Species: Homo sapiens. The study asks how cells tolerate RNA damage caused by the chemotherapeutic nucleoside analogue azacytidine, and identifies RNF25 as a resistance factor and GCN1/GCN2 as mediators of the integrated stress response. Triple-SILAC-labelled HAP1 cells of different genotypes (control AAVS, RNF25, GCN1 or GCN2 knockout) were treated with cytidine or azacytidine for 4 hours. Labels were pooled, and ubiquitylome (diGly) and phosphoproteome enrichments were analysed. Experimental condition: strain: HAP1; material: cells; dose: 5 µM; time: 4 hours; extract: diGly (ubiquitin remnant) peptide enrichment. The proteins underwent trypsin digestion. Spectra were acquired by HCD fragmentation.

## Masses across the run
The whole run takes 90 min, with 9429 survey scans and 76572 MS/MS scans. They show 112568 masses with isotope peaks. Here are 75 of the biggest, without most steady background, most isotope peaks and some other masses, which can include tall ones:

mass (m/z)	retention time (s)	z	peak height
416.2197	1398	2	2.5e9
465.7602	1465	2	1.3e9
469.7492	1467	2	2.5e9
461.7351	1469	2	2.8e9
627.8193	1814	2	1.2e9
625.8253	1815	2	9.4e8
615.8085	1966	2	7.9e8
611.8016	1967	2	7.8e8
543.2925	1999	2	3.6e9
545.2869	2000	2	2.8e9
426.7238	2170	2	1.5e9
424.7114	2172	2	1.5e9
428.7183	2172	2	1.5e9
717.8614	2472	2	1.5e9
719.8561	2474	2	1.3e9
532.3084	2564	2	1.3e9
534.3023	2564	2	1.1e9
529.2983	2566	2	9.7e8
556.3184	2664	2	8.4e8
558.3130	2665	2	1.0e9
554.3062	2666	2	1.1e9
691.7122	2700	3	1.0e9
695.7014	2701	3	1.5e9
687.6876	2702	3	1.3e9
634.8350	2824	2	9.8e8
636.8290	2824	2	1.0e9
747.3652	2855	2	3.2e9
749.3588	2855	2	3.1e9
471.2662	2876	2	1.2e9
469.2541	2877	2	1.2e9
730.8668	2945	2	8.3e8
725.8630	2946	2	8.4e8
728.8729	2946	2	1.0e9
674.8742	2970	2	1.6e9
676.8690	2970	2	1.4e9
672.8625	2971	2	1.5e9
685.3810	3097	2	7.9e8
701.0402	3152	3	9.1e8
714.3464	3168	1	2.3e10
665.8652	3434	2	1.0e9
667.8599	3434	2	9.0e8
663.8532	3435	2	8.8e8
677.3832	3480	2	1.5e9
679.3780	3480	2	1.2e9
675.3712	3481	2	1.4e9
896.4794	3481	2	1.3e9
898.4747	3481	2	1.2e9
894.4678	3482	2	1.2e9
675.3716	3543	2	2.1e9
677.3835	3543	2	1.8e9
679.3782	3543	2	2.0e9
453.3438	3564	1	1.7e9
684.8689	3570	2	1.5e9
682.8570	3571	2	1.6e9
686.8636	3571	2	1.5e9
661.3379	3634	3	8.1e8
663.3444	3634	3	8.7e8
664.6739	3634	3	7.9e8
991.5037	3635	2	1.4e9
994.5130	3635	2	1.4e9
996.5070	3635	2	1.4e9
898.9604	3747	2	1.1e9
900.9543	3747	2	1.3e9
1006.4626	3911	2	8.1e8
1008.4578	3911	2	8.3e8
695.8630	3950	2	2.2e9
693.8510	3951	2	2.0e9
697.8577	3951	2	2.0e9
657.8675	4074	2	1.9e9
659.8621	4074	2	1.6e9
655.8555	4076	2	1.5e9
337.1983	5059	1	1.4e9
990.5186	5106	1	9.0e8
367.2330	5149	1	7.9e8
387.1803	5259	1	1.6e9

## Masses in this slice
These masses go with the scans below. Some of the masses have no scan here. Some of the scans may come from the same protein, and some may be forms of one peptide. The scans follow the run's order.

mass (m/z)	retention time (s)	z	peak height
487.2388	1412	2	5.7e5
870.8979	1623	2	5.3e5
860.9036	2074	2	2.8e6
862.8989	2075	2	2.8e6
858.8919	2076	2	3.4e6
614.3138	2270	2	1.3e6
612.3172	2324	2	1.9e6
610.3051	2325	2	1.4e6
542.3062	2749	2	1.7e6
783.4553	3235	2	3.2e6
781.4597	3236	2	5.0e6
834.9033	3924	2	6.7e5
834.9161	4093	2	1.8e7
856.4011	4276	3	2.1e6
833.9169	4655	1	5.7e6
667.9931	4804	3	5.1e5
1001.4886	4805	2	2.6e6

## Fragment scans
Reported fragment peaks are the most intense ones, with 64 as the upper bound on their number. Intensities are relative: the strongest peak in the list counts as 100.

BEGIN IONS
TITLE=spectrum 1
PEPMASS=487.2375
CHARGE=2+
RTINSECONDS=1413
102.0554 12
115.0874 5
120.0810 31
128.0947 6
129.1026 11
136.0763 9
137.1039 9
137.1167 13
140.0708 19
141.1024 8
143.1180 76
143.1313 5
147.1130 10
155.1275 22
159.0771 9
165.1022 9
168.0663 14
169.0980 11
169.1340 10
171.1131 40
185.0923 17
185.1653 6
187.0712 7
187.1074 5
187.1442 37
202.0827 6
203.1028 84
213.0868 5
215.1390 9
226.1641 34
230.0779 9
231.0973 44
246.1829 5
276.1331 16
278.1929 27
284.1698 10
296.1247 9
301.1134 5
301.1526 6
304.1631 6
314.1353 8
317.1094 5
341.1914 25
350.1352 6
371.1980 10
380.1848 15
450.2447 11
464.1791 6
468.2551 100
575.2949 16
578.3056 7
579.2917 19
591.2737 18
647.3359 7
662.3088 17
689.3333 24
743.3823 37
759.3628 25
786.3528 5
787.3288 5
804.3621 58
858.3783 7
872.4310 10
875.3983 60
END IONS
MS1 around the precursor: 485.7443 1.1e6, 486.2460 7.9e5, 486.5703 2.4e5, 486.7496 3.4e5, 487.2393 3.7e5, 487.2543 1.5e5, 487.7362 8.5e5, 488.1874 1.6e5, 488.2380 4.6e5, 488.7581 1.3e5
Ranked matches:
#1 TEFQPSEK[Label:13C(6)15N(2)] | 0.99
Fragment matches: 102.06 imm. E | 120.08 imm. F | 137.12 y1-18 | 155.13 y1 | 203.10 a2 | 213.09 b2-18 | 231.10 b2 | 284.17 y2 | 296.12 int. PSE-18 | 314.14 int. PSE | 371.20 y3 | 450.24 y4-18 | 468.26 y4 | 578.31 y5-18 | 579.29 y5-17 | 743.38 y6 | 872.43 y7

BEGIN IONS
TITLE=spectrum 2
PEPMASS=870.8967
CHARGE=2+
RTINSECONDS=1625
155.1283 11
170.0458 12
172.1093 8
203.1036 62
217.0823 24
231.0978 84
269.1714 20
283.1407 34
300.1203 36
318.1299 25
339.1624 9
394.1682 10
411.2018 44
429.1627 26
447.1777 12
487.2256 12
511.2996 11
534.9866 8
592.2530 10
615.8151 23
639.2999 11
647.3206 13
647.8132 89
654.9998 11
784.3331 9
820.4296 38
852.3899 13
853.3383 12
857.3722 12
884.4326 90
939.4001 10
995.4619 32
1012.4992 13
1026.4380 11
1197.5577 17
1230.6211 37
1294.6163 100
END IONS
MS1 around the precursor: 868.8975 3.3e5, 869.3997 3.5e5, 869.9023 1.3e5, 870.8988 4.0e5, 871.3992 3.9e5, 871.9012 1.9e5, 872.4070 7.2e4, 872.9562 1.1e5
Ranked matches:
#1 TESEPGQQPM[Oxidation]ELENK[Label:13C(6)15N(2)] | 0.99
Fragment matches: 155.13 y1 | 203.10 a2 | 217.08 int. ES | 231.10 b2 | 269.17 y2 | 283.14 int. PGQ | 300.12 b3-18 | 318.13 b3 | 411.20 int. PGQQ | 429.16 b4-18 | 447.18 b4 | 487.23 int. PM[Oxidation]EL | 511.30 y4 | 615.82 y11-64^2+ | 639.30 y11-17^2+ | 647.81 y11^2+ | 820.43 y7-64 | 857.37 b8 | 884.43 y7 | 995.46 y8-17 | 1012.50 y8 | 1197.56 y10 | 1230.62 y11-64 | 1294.62 y11

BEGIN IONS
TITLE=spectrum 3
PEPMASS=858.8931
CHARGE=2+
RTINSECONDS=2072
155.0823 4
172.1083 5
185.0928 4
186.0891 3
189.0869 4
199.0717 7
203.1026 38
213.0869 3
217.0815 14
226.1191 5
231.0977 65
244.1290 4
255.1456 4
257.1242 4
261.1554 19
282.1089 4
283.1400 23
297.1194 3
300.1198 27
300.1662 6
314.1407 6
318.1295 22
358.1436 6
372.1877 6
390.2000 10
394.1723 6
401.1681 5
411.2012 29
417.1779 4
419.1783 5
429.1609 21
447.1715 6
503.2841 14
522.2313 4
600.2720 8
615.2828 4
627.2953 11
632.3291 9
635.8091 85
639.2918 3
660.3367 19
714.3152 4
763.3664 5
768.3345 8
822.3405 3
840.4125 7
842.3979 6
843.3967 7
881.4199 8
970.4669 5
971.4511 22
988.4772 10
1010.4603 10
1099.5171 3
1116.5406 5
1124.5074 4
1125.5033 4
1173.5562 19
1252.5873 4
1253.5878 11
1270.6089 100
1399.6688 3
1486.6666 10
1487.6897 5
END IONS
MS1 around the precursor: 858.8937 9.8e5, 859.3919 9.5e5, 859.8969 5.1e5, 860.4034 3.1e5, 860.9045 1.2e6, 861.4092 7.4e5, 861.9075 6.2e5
Compared with scan 2, this peptide measures about 24.01 Da lighter. Recurring here: that scan's b2, b3 and b4. Shifted by that mass, divided by the ion's charge: scan 2's y8 to 988.48, y10 to 1173.56, y11 to 1270.61, y11^2+ to 635.81.
Ranked matches:
#1 TESEPGQQPMELENK | 0.99
Fragment matches: 155.08 int. PG | 186.09 int. GQ | 189.09 int. ES-28 | 199.07 int. ES-18 | 203.10 a2 | 213.09 b2-18 | 217.08 int. ES | 226.12 int. QP | 231.10 b2 | 244.13 y2-17 | 257.12 int. QQ | 261.16 y2 | 283.14 int. PGQ | 300.12 b3-18 | 318.13 b3 | 358.14 int. PME | 372.19 y3-18 | 390.20 y3 | 411.20 int. PGQQ | 419.18 a4 | 429.16 b4-18 | 447.17 b4 | 503.28 y4 | 600.27 int. PMELE | 627.30 y11-17^2+ | 632.33 y5 | 635.81 y11^2+ | 639.29 int. PGQQPM | 714.32 int. PMELEN | 763.37 y6 | 842.40 y7-18 | 843.40 y7-17 | 970.47 y8-18 | 971.45 y8-17 | 988.48 y8 | 1099.52 y9-17 | 1116.54 y9 | 1173.56 y10 | 1252.59 y11-18 | 1253.59 y11-17 | 1270.61 y11 | 1399.67 y12

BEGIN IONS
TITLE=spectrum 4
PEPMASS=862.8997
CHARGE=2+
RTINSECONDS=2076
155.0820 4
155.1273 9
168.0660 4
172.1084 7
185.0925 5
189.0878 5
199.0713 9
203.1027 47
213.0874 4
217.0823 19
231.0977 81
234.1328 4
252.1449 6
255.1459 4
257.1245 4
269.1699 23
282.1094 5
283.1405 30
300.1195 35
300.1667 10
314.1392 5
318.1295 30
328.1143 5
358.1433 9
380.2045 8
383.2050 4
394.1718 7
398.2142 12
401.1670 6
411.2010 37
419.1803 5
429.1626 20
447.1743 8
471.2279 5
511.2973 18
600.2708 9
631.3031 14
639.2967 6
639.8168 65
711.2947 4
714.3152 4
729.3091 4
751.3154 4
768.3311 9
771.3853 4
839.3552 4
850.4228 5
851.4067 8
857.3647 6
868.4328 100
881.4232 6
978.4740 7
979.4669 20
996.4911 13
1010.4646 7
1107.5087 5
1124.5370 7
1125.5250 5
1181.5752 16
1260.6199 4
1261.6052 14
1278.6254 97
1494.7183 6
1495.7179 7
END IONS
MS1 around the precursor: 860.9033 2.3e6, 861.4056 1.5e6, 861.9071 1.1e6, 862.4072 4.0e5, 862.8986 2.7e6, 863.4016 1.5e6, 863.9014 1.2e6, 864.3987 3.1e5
Against scan 3, the neutral mass is about 8.01 Da heavier. The peaks in common include that scan's b2, b3 and b4. Moved by the same mass: scan 3's y2 to 269.17, y3 to 398.21, y4 to 511.30, y6 to 771.39, y8 to 996.49.
Ranked matches:
#1 TESEPGQQPMELENK[Label:13C(6)15N(2)] | 0.99
Fragment matches: 155.08 int. PG | 155.13 y1 | 189.09 int. ES-28 | 199.07 int. ES-18 | 203.10 a2 | 213.09 b2-18 | 217.08 int. ES | 231.10 b2 | 252.14 y2-17 | 257.12 int. QQ | 269.17 y2 | 283.14 int. PGQ | 300.12 b3-18 | 318.13 b3 | 358.14 int. PME | 380.20 y3-18 | 398.21 y3 | 411.20 int. PGQQ | 419.18 a4 | 429.16 b4-18 | 447.17 b4 | 471.23 int. PMEL | 511.30 y4 | 600.27 int. PMELE | 631.30 y11-17^2+ | 639.30 int. PGQQPM | 639.82 y11^2+ | 711.29 b7-18 | 714.32 int. PMELEN | 729.31 b7 | 771.39 y6 | 839.36 b8-18 | 850.42 y7-18 | 851.41 y7-17 | 857.36 b8 | 868.43 y7 | 978.47 y8-18 | 979.47 y8-17 | 996.49 y8 | 1181.58 y10 | 1260.62 y11-18 | 1261.61 y11-17 | 1278.63 y11

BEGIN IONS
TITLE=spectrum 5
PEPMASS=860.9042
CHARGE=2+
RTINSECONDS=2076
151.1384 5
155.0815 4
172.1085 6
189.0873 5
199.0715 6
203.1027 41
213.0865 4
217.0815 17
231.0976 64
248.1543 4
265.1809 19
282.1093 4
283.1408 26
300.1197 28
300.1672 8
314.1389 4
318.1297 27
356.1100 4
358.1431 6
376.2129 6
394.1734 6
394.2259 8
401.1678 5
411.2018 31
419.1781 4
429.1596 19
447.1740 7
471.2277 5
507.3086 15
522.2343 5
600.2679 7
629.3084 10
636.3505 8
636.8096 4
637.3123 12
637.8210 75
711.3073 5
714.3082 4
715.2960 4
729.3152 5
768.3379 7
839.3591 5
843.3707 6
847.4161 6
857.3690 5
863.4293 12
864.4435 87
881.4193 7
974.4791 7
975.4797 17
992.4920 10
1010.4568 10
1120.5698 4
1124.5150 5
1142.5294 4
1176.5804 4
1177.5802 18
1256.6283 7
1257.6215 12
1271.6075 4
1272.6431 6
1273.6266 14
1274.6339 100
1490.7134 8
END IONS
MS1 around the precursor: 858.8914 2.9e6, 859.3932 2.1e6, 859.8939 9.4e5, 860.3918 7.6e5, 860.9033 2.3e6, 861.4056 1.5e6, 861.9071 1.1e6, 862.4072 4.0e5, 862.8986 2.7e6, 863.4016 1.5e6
Relative to scan 3, this peptide measures about 4.02 Da heavier. Shared peaks include scan 3's b2, b3 and b4. Shifted by that mass: that scan's y2 to 265.18, y3 to 394.23, y4 to 507.31, y5 to 636.35, y8 to 992.49.
Ranked matches:
#1 TESEPGQQPMELENK[Label:2H(4)] | 0.99
Fragment matches: 151.14 y1 | 155.08 int. PG | 189.09 int. ES-28 | 199.07 int. ES-18 | 203.10 a2 | 213.09 b2-18 | 217.08 int. ES | 231.10 b2 | 248.15 y2-17 | 265.18 y2 | 283.14 int. PGQ | 300.12 b3-18 | 318.13 b3 | 358.14 int. PME | 376.21 y3-18 | 394.23 y3 | 411.20 int. PGQQ | 419.18 a4 | 429.16 b4-18 | 447.17 b4 | 471.23 int. PMEL | 507.31 y4 | 600.27 int. PMELE | 629.31 y11-17^2+ | 636.35 y5 | 637.82 y11^2+ | 714.31 int. PMELEN | 729.32 b7 | 839.36 b8-18 | 847.42 y7-17 | 857.37 b8 | 864.44 y7 | 974.48 y8-18 | 975.48 y8-17 | 992.49 y8 | 1120.57 y9 | 1177.58 y10 | 1256.63 y11-18 | 1257.62 y11-17 | 1274.63 y11 | 1490.71 y13

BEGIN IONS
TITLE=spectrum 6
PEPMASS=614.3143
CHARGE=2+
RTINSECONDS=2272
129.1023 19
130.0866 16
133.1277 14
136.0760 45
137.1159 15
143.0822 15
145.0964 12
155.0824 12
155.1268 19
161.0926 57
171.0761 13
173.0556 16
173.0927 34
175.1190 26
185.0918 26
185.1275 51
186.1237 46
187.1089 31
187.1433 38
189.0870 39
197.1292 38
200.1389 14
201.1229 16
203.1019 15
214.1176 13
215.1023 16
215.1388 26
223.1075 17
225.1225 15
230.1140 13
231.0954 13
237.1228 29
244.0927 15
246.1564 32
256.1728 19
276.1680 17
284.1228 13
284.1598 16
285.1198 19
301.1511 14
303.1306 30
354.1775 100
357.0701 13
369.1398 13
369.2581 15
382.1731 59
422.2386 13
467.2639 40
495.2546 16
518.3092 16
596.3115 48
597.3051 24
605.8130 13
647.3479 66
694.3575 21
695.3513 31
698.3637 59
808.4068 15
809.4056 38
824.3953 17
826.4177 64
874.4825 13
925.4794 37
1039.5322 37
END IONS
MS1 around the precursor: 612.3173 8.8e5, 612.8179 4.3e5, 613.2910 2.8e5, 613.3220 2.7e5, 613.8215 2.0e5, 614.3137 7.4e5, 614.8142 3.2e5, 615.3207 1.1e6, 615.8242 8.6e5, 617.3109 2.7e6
Ranked matches:
#1 TSNVQTC[+125.0477]LTK[+8.0142] | 0.90
Fragment matches: 137.12 y1-18 | 155.13 y1 | 161.09 a2 | 171.08 b2-18 | 189.09 b2 | 256.17 y2 | 285.12 b3-18 | 301.15 int. SNV | 303.13 b3 | 369.26 y3 | 597.31 y4 | 698.36 y5 | 808.41 y6-18 | 809.41 y6-17 | 826.42 y6 | 925.48 y7 | 1039.53 y8

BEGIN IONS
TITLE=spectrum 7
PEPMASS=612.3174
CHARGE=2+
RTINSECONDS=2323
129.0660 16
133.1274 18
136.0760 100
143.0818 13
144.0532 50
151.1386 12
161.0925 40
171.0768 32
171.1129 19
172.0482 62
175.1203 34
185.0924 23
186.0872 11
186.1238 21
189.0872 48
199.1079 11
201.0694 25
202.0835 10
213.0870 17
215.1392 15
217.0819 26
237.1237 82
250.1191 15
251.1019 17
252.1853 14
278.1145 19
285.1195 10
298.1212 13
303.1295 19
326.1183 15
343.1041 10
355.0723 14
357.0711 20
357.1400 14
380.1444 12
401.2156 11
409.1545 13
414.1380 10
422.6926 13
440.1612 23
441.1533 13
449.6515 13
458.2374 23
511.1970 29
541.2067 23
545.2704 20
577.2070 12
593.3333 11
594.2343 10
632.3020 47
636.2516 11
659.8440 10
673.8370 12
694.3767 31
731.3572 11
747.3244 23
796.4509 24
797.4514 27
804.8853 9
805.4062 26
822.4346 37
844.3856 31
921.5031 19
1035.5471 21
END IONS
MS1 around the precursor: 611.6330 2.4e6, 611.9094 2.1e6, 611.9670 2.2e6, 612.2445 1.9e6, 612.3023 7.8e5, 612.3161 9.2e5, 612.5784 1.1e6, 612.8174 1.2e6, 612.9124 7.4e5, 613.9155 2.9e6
Relative to scan 6, the neutral mass is about 3.99 Da lighter. The peaks in common include scan 6's b2 and b3. Shifted by that mass: that scan's y1 to 151.14, y2 to 252.19, y5 to 694.38, y6 to 822.43, y7 to 921.50.
Ranked matches:
#1 TSNVQTC[+125.0477]LTK[+4.0251] | 0.90
Fragment matches: 133.13 y1-18 | 151.14 y1 | 161.09 a2 | 171.08 b2-18 | 189.09 b2 | 252.19 y2 | 285.12 b3-18 | 303.13 b3 | 593.33 y4 | 694.38 y5 | 805.41 y6-17 | 822.43 y6 | 921.50 y7 | 1035.55 y8

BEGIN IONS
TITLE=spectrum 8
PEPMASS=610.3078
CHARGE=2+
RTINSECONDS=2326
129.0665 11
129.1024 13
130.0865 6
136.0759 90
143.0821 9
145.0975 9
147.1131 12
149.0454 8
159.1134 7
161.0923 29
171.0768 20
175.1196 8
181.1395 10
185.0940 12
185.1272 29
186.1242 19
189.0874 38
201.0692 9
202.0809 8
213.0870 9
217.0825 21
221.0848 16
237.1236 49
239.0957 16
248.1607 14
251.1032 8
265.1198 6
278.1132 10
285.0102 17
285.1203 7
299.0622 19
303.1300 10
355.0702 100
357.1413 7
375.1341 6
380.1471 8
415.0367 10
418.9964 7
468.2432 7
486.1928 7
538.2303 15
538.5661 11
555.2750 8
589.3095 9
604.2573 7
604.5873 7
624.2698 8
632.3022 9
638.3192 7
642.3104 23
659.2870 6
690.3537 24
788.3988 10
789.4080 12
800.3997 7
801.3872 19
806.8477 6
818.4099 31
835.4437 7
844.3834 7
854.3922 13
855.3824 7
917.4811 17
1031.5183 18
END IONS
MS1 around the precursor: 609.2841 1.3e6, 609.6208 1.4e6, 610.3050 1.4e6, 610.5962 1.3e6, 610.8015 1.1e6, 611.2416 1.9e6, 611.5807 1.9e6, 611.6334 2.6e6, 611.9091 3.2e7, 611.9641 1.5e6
Compared with scan 7, this peptide measures about 4.02 Da lighter. Recurring here: that scan's b2 and b3. Shifted by that mass: that scan's y2 to 248.16, y4 to 589.31, y5 to 690.35, y6 to 818.41, y7 to 917.48.
Ranked matches:
#1 TSNVQTC[+125.0477]LTK | 0.90
Fragment matches: 129.10 y1-18 | 130.09 y1-17 | 147.11 y1 | 161.09 a2 | 171.08 b2-18 | 189.09 b2 | 248.16 y2 | 285.12 b3-18 | 303.13 b3 | 589.31 y4 | 690.35 y5 | 800.40 y6-18 | 801.39 y6-17 | 818.41 y6 | 917.48 y7 | 1031.52 y8

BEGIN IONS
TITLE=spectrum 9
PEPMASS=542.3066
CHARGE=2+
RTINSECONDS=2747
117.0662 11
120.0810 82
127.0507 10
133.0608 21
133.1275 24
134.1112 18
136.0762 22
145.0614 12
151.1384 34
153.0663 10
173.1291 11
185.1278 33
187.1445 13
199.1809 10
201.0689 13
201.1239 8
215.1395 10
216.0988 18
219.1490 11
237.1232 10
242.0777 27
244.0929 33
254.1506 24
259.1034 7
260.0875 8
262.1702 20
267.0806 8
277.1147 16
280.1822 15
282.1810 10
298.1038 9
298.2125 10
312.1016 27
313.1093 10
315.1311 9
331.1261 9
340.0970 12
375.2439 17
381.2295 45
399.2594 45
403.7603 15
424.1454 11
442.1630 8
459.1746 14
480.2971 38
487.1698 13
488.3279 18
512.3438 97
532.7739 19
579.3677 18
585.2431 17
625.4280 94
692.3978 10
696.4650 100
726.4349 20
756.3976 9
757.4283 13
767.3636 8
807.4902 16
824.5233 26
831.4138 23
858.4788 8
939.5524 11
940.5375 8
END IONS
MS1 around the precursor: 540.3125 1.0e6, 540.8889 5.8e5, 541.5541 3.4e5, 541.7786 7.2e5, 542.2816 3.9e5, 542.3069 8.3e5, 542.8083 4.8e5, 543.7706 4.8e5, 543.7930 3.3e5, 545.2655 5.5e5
Ranked matches:
#1 GSDQAIITLR[Label:13C(6)15N(4)] | 0.99
Fragment matches: 117.07 a2 | 127.05 b2-18 | 145.06 b2 | 185.13 y1 | 242.08 b3-18 | 260.09 b3 | 298.21 y2 | 315.13 int. DQA | 331.13 int. SDQ | 399.26 y3 | 403.76 y7-18^2+ | 512.34 y4 | 625.43 y5 | 696.47 y6 | 807.49 y7-17 | 824.52 y7 | 939.55 y8

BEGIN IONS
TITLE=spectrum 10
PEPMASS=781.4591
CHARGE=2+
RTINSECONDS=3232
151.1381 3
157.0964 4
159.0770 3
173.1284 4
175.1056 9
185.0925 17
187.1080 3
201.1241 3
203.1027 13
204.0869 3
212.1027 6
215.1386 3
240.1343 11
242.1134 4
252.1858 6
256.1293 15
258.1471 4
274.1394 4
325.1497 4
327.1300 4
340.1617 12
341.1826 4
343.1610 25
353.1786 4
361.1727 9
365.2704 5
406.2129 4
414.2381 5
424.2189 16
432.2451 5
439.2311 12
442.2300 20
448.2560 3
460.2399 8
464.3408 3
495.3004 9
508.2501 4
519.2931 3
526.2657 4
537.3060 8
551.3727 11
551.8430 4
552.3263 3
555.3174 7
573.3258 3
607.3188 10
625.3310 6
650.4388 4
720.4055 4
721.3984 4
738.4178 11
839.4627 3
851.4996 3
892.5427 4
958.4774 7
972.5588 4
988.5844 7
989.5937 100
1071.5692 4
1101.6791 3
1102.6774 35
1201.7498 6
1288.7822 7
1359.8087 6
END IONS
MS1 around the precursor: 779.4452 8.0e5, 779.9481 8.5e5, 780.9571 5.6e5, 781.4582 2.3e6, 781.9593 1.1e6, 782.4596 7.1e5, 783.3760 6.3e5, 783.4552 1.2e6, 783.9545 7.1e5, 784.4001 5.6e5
Ranked matches:
#1 TTASVLPNQVSVITK[Label:2H(4)] | 0.99
Fragment matches: 151.14 y1 | 159.08 int. AS | 175.11 a2 | 185.09 b2-18 | 187.11 int. SV | 203.10 b2 | 212.10 int. PN | 215.14 int. IT | 240.13 int. ASV-18 | 252.19 y2 | 256.13 b3-18 | 258.15 int. ASV | 274.14 b3 | 340.16 int. PNQ | 343.16 b4-18 | 361.17 b4 | 365.27 y3 | 414.24 int. QVSV | 432.25 a5 | 439.23 int. PNQV | 442.23 b5-18 | 460.24 b5 | 464.34 y4 | 495.30 y9^2+ | 526.27 int. PNQVS | 551.37 y5 | 551.84 y10^2+ | 555.32 b6-18 | 573.33 b6 | 625.33 int. PNQVSV | 650.44 y6 | 892.54 y8 | 972.56 y9-17 | 989.59 y9 | 1102.68 y10 | 1201.75 y11 | 1288.78 y12 | 1359.81 y13

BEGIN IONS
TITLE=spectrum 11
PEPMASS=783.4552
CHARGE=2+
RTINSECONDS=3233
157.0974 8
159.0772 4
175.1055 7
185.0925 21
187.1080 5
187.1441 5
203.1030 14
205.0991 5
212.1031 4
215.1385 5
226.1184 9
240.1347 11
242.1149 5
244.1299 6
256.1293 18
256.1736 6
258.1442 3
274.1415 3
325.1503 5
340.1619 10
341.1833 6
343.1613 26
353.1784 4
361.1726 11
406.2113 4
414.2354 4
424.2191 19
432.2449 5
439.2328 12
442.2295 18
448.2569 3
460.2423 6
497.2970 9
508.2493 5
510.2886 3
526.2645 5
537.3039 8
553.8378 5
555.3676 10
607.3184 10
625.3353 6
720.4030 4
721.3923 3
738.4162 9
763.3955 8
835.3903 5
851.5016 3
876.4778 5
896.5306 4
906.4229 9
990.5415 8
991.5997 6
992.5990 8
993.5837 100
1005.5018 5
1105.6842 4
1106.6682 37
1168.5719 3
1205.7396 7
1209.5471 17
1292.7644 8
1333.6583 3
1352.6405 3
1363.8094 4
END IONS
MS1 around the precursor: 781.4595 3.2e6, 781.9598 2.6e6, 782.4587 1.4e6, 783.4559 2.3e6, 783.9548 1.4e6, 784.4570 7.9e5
Compared with scan 10, the neutral mass is about 3.99 Da heavier. Recurring here: scan 10's b2, b3, b4 and b5. Shifted by that mass, divided by the ion's charge: that scan's y2 to 256.17, y5 to 555.37, y8 to 896.53, y9 to 993.58, y9^2+ to 497.30.
Ranked matches:
#1 TTASVLPNQVSVITK[Label:13C(6)15N(2)] | 0.99
Fragment matches: 159.08 int. AS | 175.11 a2 | 185.09 b2-18 | 187.11 int. SV | 187.14 int. IT-28 | 203.10 b2 | 212.10 int. PN | 215.14 int. IT | 240.13 int. ASV-18 | 256.13 b3-18 | 256.17 y2 | 258.14 int. ASV | 274.14 b3 | 340.16 int. PNQ | 343.16 b4-18 | 361.17 b4 | 414.24 int. QVSV | 432.24 a5 | 439.23 int. PNQV | 442.23 b5-18 | 460.24 b5 | 497.30 y9^2+ | 526.26 int. PNQVS | 553.84 y10^2+ | 555.37 y5 | 625.34 int. PNQVSV | 896.53 y8 | 993.58 y9 | 1106.67 y10 | 1205.74 y11 | 1292.76 y12 | 1363.81 y13

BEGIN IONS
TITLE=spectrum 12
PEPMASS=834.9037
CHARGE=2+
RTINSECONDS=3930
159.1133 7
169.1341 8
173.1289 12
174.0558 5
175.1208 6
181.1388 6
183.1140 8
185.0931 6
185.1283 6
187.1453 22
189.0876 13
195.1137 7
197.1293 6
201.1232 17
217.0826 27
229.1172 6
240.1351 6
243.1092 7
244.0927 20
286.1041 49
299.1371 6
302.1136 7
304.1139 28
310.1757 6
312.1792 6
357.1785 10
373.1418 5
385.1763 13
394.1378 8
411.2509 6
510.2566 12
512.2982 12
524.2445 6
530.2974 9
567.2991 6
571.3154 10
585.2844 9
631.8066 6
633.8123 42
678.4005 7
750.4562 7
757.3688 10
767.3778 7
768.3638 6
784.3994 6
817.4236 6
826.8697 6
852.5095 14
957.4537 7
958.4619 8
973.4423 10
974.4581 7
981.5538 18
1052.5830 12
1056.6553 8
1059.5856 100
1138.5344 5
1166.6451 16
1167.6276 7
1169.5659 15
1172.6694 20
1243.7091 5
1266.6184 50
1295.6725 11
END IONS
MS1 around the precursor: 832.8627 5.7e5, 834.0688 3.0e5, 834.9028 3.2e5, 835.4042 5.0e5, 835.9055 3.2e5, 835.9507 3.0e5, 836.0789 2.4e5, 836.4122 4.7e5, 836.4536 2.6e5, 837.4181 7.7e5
Ranked matches:
#1 SESVPPVTDW[Trp->Kynurenin]AWYK | 0.80
#2 SESVPPVTDWAW[Trp->Kynurenin]YK | 0.10
Same sequence; the site is what is uncertain.
Fragment matches, taking the likeliest candidate: 189.09 a2 | 217.08 b2 | 286.10 b3-18 | 304.11 b3 | 310.18 y2 | 385.18 b4-18 | 510.26 int. PPVTD | 567.30 y4 | 585.28 y9^2+ | 633.81 y10^2+ | 757.37 y5 | 973.44 y7 | 1169.57 y9 | 1266.62 y10

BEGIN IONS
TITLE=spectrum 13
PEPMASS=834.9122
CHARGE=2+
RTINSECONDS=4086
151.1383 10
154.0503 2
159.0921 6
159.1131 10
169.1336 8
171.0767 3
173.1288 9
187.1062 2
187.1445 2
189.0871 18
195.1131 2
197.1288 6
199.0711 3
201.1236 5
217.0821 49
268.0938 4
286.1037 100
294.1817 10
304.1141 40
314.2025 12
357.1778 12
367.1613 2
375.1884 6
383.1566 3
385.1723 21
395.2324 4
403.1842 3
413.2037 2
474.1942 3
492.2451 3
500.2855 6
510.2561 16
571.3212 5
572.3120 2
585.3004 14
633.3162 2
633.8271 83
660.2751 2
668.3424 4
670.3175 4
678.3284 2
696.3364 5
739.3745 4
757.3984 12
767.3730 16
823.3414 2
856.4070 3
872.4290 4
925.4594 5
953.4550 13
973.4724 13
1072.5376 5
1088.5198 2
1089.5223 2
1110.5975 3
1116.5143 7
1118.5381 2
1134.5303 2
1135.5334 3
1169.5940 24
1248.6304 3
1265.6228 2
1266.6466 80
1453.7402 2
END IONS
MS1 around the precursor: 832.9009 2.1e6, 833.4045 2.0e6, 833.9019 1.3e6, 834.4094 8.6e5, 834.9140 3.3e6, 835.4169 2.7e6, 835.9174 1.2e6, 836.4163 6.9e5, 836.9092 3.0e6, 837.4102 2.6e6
Ranked matches:
#1 SESVPPVTDWAWYK[Label:2H(4)] | 0.99
Fragment matches: 151.14 y1 | 159.09 imm. W | 159.11 int. SV-28 | 169.13 int. VP-28 | 173.13 int. VT-28 | 187.11 int. SV | 189.09 a2 | 195.11 int. PP | 197.13 int. VP | 199.07 b2-18 | 201.12 int. VT | 217.08 b2 | 286.10 b3-18 | 294.18 int. VPP | 304.11 b3 | 314.20 y2 | 375.19 a4 | 385.17 b4-18 | 395.23 int. PPVT | 403.18 b4 | 413.20 int. ESVP | 500.29 y3 | 510.26 int. PPVTD | 571.32 y4 | 585.30 y9^2+ | 633.83 y10^2+ | 670.32 int. PVTDWA | 696.34 int. PPVTDW | 757.40 y5 | 872.43 y6 | 973.47 y7 | 1072.54 y8 | 1169.59 y9 | 1248.63 y10-18 | 1266.65 y10

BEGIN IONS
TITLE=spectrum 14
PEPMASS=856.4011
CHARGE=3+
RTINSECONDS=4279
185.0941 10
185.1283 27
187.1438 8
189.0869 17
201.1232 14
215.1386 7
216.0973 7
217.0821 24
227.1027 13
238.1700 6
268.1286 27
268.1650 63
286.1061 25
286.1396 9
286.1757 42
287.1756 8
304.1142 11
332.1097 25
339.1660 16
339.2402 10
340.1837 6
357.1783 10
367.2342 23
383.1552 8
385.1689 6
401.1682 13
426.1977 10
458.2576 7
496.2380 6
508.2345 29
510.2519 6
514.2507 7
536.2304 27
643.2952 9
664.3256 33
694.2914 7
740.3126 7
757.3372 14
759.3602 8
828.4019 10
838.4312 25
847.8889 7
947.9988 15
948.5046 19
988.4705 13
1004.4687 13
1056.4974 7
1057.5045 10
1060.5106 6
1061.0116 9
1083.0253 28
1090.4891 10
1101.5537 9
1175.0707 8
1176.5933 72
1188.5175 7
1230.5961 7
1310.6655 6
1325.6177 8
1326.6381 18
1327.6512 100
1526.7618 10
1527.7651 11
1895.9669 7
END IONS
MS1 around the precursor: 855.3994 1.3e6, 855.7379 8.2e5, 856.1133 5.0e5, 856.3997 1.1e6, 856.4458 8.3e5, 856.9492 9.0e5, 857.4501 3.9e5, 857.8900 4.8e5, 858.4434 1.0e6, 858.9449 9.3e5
Ranked matches:
#1 SESVPPVTDWAWYKITDSEDK[GG] | 0.40
#2 none of these | 0.60
Fragment matches: 189.09 a2 | 217.08 b2 | 286.11 b3-18 | 304.11 b3 | 385.17 b4-18 | 828.40 y12^2+ | 988.47 b17^2+ | 1083.03 y17^2+

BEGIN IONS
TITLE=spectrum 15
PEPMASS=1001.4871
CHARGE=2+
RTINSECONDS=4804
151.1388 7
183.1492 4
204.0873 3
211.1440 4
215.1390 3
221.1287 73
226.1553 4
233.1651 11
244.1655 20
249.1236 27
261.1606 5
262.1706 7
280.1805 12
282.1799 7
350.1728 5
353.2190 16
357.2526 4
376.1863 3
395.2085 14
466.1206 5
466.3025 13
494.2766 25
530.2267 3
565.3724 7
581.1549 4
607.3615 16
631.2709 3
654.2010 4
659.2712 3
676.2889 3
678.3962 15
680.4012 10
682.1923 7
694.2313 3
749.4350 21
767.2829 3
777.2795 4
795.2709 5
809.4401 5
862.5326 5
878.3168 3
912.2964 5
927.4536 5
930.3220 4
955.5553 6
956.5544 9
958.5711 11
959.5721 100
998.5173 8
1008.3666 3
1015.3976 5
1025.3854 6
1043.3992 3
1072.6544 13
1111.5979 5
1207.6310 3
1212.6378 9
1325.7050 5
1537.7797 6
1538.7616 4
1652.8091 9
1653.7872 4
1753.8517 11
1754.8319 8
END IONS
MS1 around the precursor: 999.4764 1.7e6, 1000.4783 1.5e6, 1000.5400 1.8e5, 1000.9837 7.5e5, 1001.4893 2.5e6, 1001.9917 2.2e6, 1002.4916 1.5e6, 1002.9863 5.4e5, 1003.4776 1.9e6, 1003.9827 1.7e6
Ranked matches:
#1 FLDGDELTLADC[+125.0477]NLLPK | 0.90
Fragment matches: 226.16 y2-18 | 233.17 a2 | 244.17 y2 | 261.16 b2 | 357.25 y3 | 376.19 b3 | 530.23 b5-18 | 659.27 b6-18 | 927.45 y7 | 998.52 y8 | 1111.60 y9 | 1212.64 y10 | 1325.71 y11

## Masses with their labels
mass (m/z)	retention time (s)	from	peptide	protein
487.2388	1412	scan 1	TEFQPSEK[Label:13C(6)15N(2)]	ICE1
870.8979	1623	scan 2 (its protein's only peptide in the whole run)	TESEPGQQPM[Oxidation]ELENK[Label:13C(6)15N(2)]	FASTKD5 (rests on one peptide)
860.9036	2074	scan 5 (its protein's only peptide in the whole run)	TESEPGQQPMELENK[Label:2H(4)]	FASTKD5 (rests on one peptide)
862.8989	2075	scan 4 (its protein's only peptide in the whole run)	TESEPGQQPMELENK[Label:13C(6)15N(2)]	FASTKD5 (rests on one peptide)
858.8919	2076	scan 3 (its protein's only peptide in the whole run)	TESEPGQQPMELENK	FASTKD5 (rests on one peptide)
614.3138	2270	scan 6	TSNVQTC[+125.0477]LTK[+8.0142]	ICE1
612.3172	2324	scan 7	TSNVQTC[+125.0477]LTK[+4.0251]	ICE1
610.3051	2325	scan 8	TSNVQTC[+125.0477]LTK	ICE1
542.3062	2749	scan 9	GSDQAIITLR[Label:13C(6)15N(4)]	BSG
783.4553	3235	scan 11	TTASVLPNQVSVITK[Label:13C(6)15N(2)]	ICE1
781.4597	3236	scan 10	TTASVLPNQVSVITK[Label:2H(4)]	ICE1
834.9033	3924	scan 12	SESVPPVTDW[Trp->Kynurenin]AWYK (site uncertain)	BSG
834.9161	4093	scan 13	SESVPPVTDWAWYK[Label:2H(4)]	BSG
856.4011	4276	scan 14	SESVPPVTDWAWYKITDSEDK[GG] (only a guess)	BSG, if the peptide is right
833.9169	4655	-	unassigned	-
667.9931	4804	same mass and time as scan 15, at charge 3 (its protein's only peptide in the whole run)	FLDGDELTLADC[+125.0477]NLLPK	CLIC5 (or a close relative) (rests on one peptide)
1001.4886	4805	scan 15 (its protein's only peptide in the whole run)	FLDGDELTLADC[+125.0477]NLLPK	CLIC5 (or a close relative) (rests on one peptide)

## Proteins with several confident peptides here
- Scans 1, 6, 7, 8, 10 and 11: 3 peptides of Little elongation complex subunit 1 (ICE1, Q9Y2F5). These scans cover residues 259-268, 849-863 and 2097-2104 of its 2266 residues.
- Scans 9, 12 and 13: 2 peptides of Basigin (BSG, P35613). These scans cover residues 244-257 and 308-317 of its 385 residues. Scan 14 may belong here too.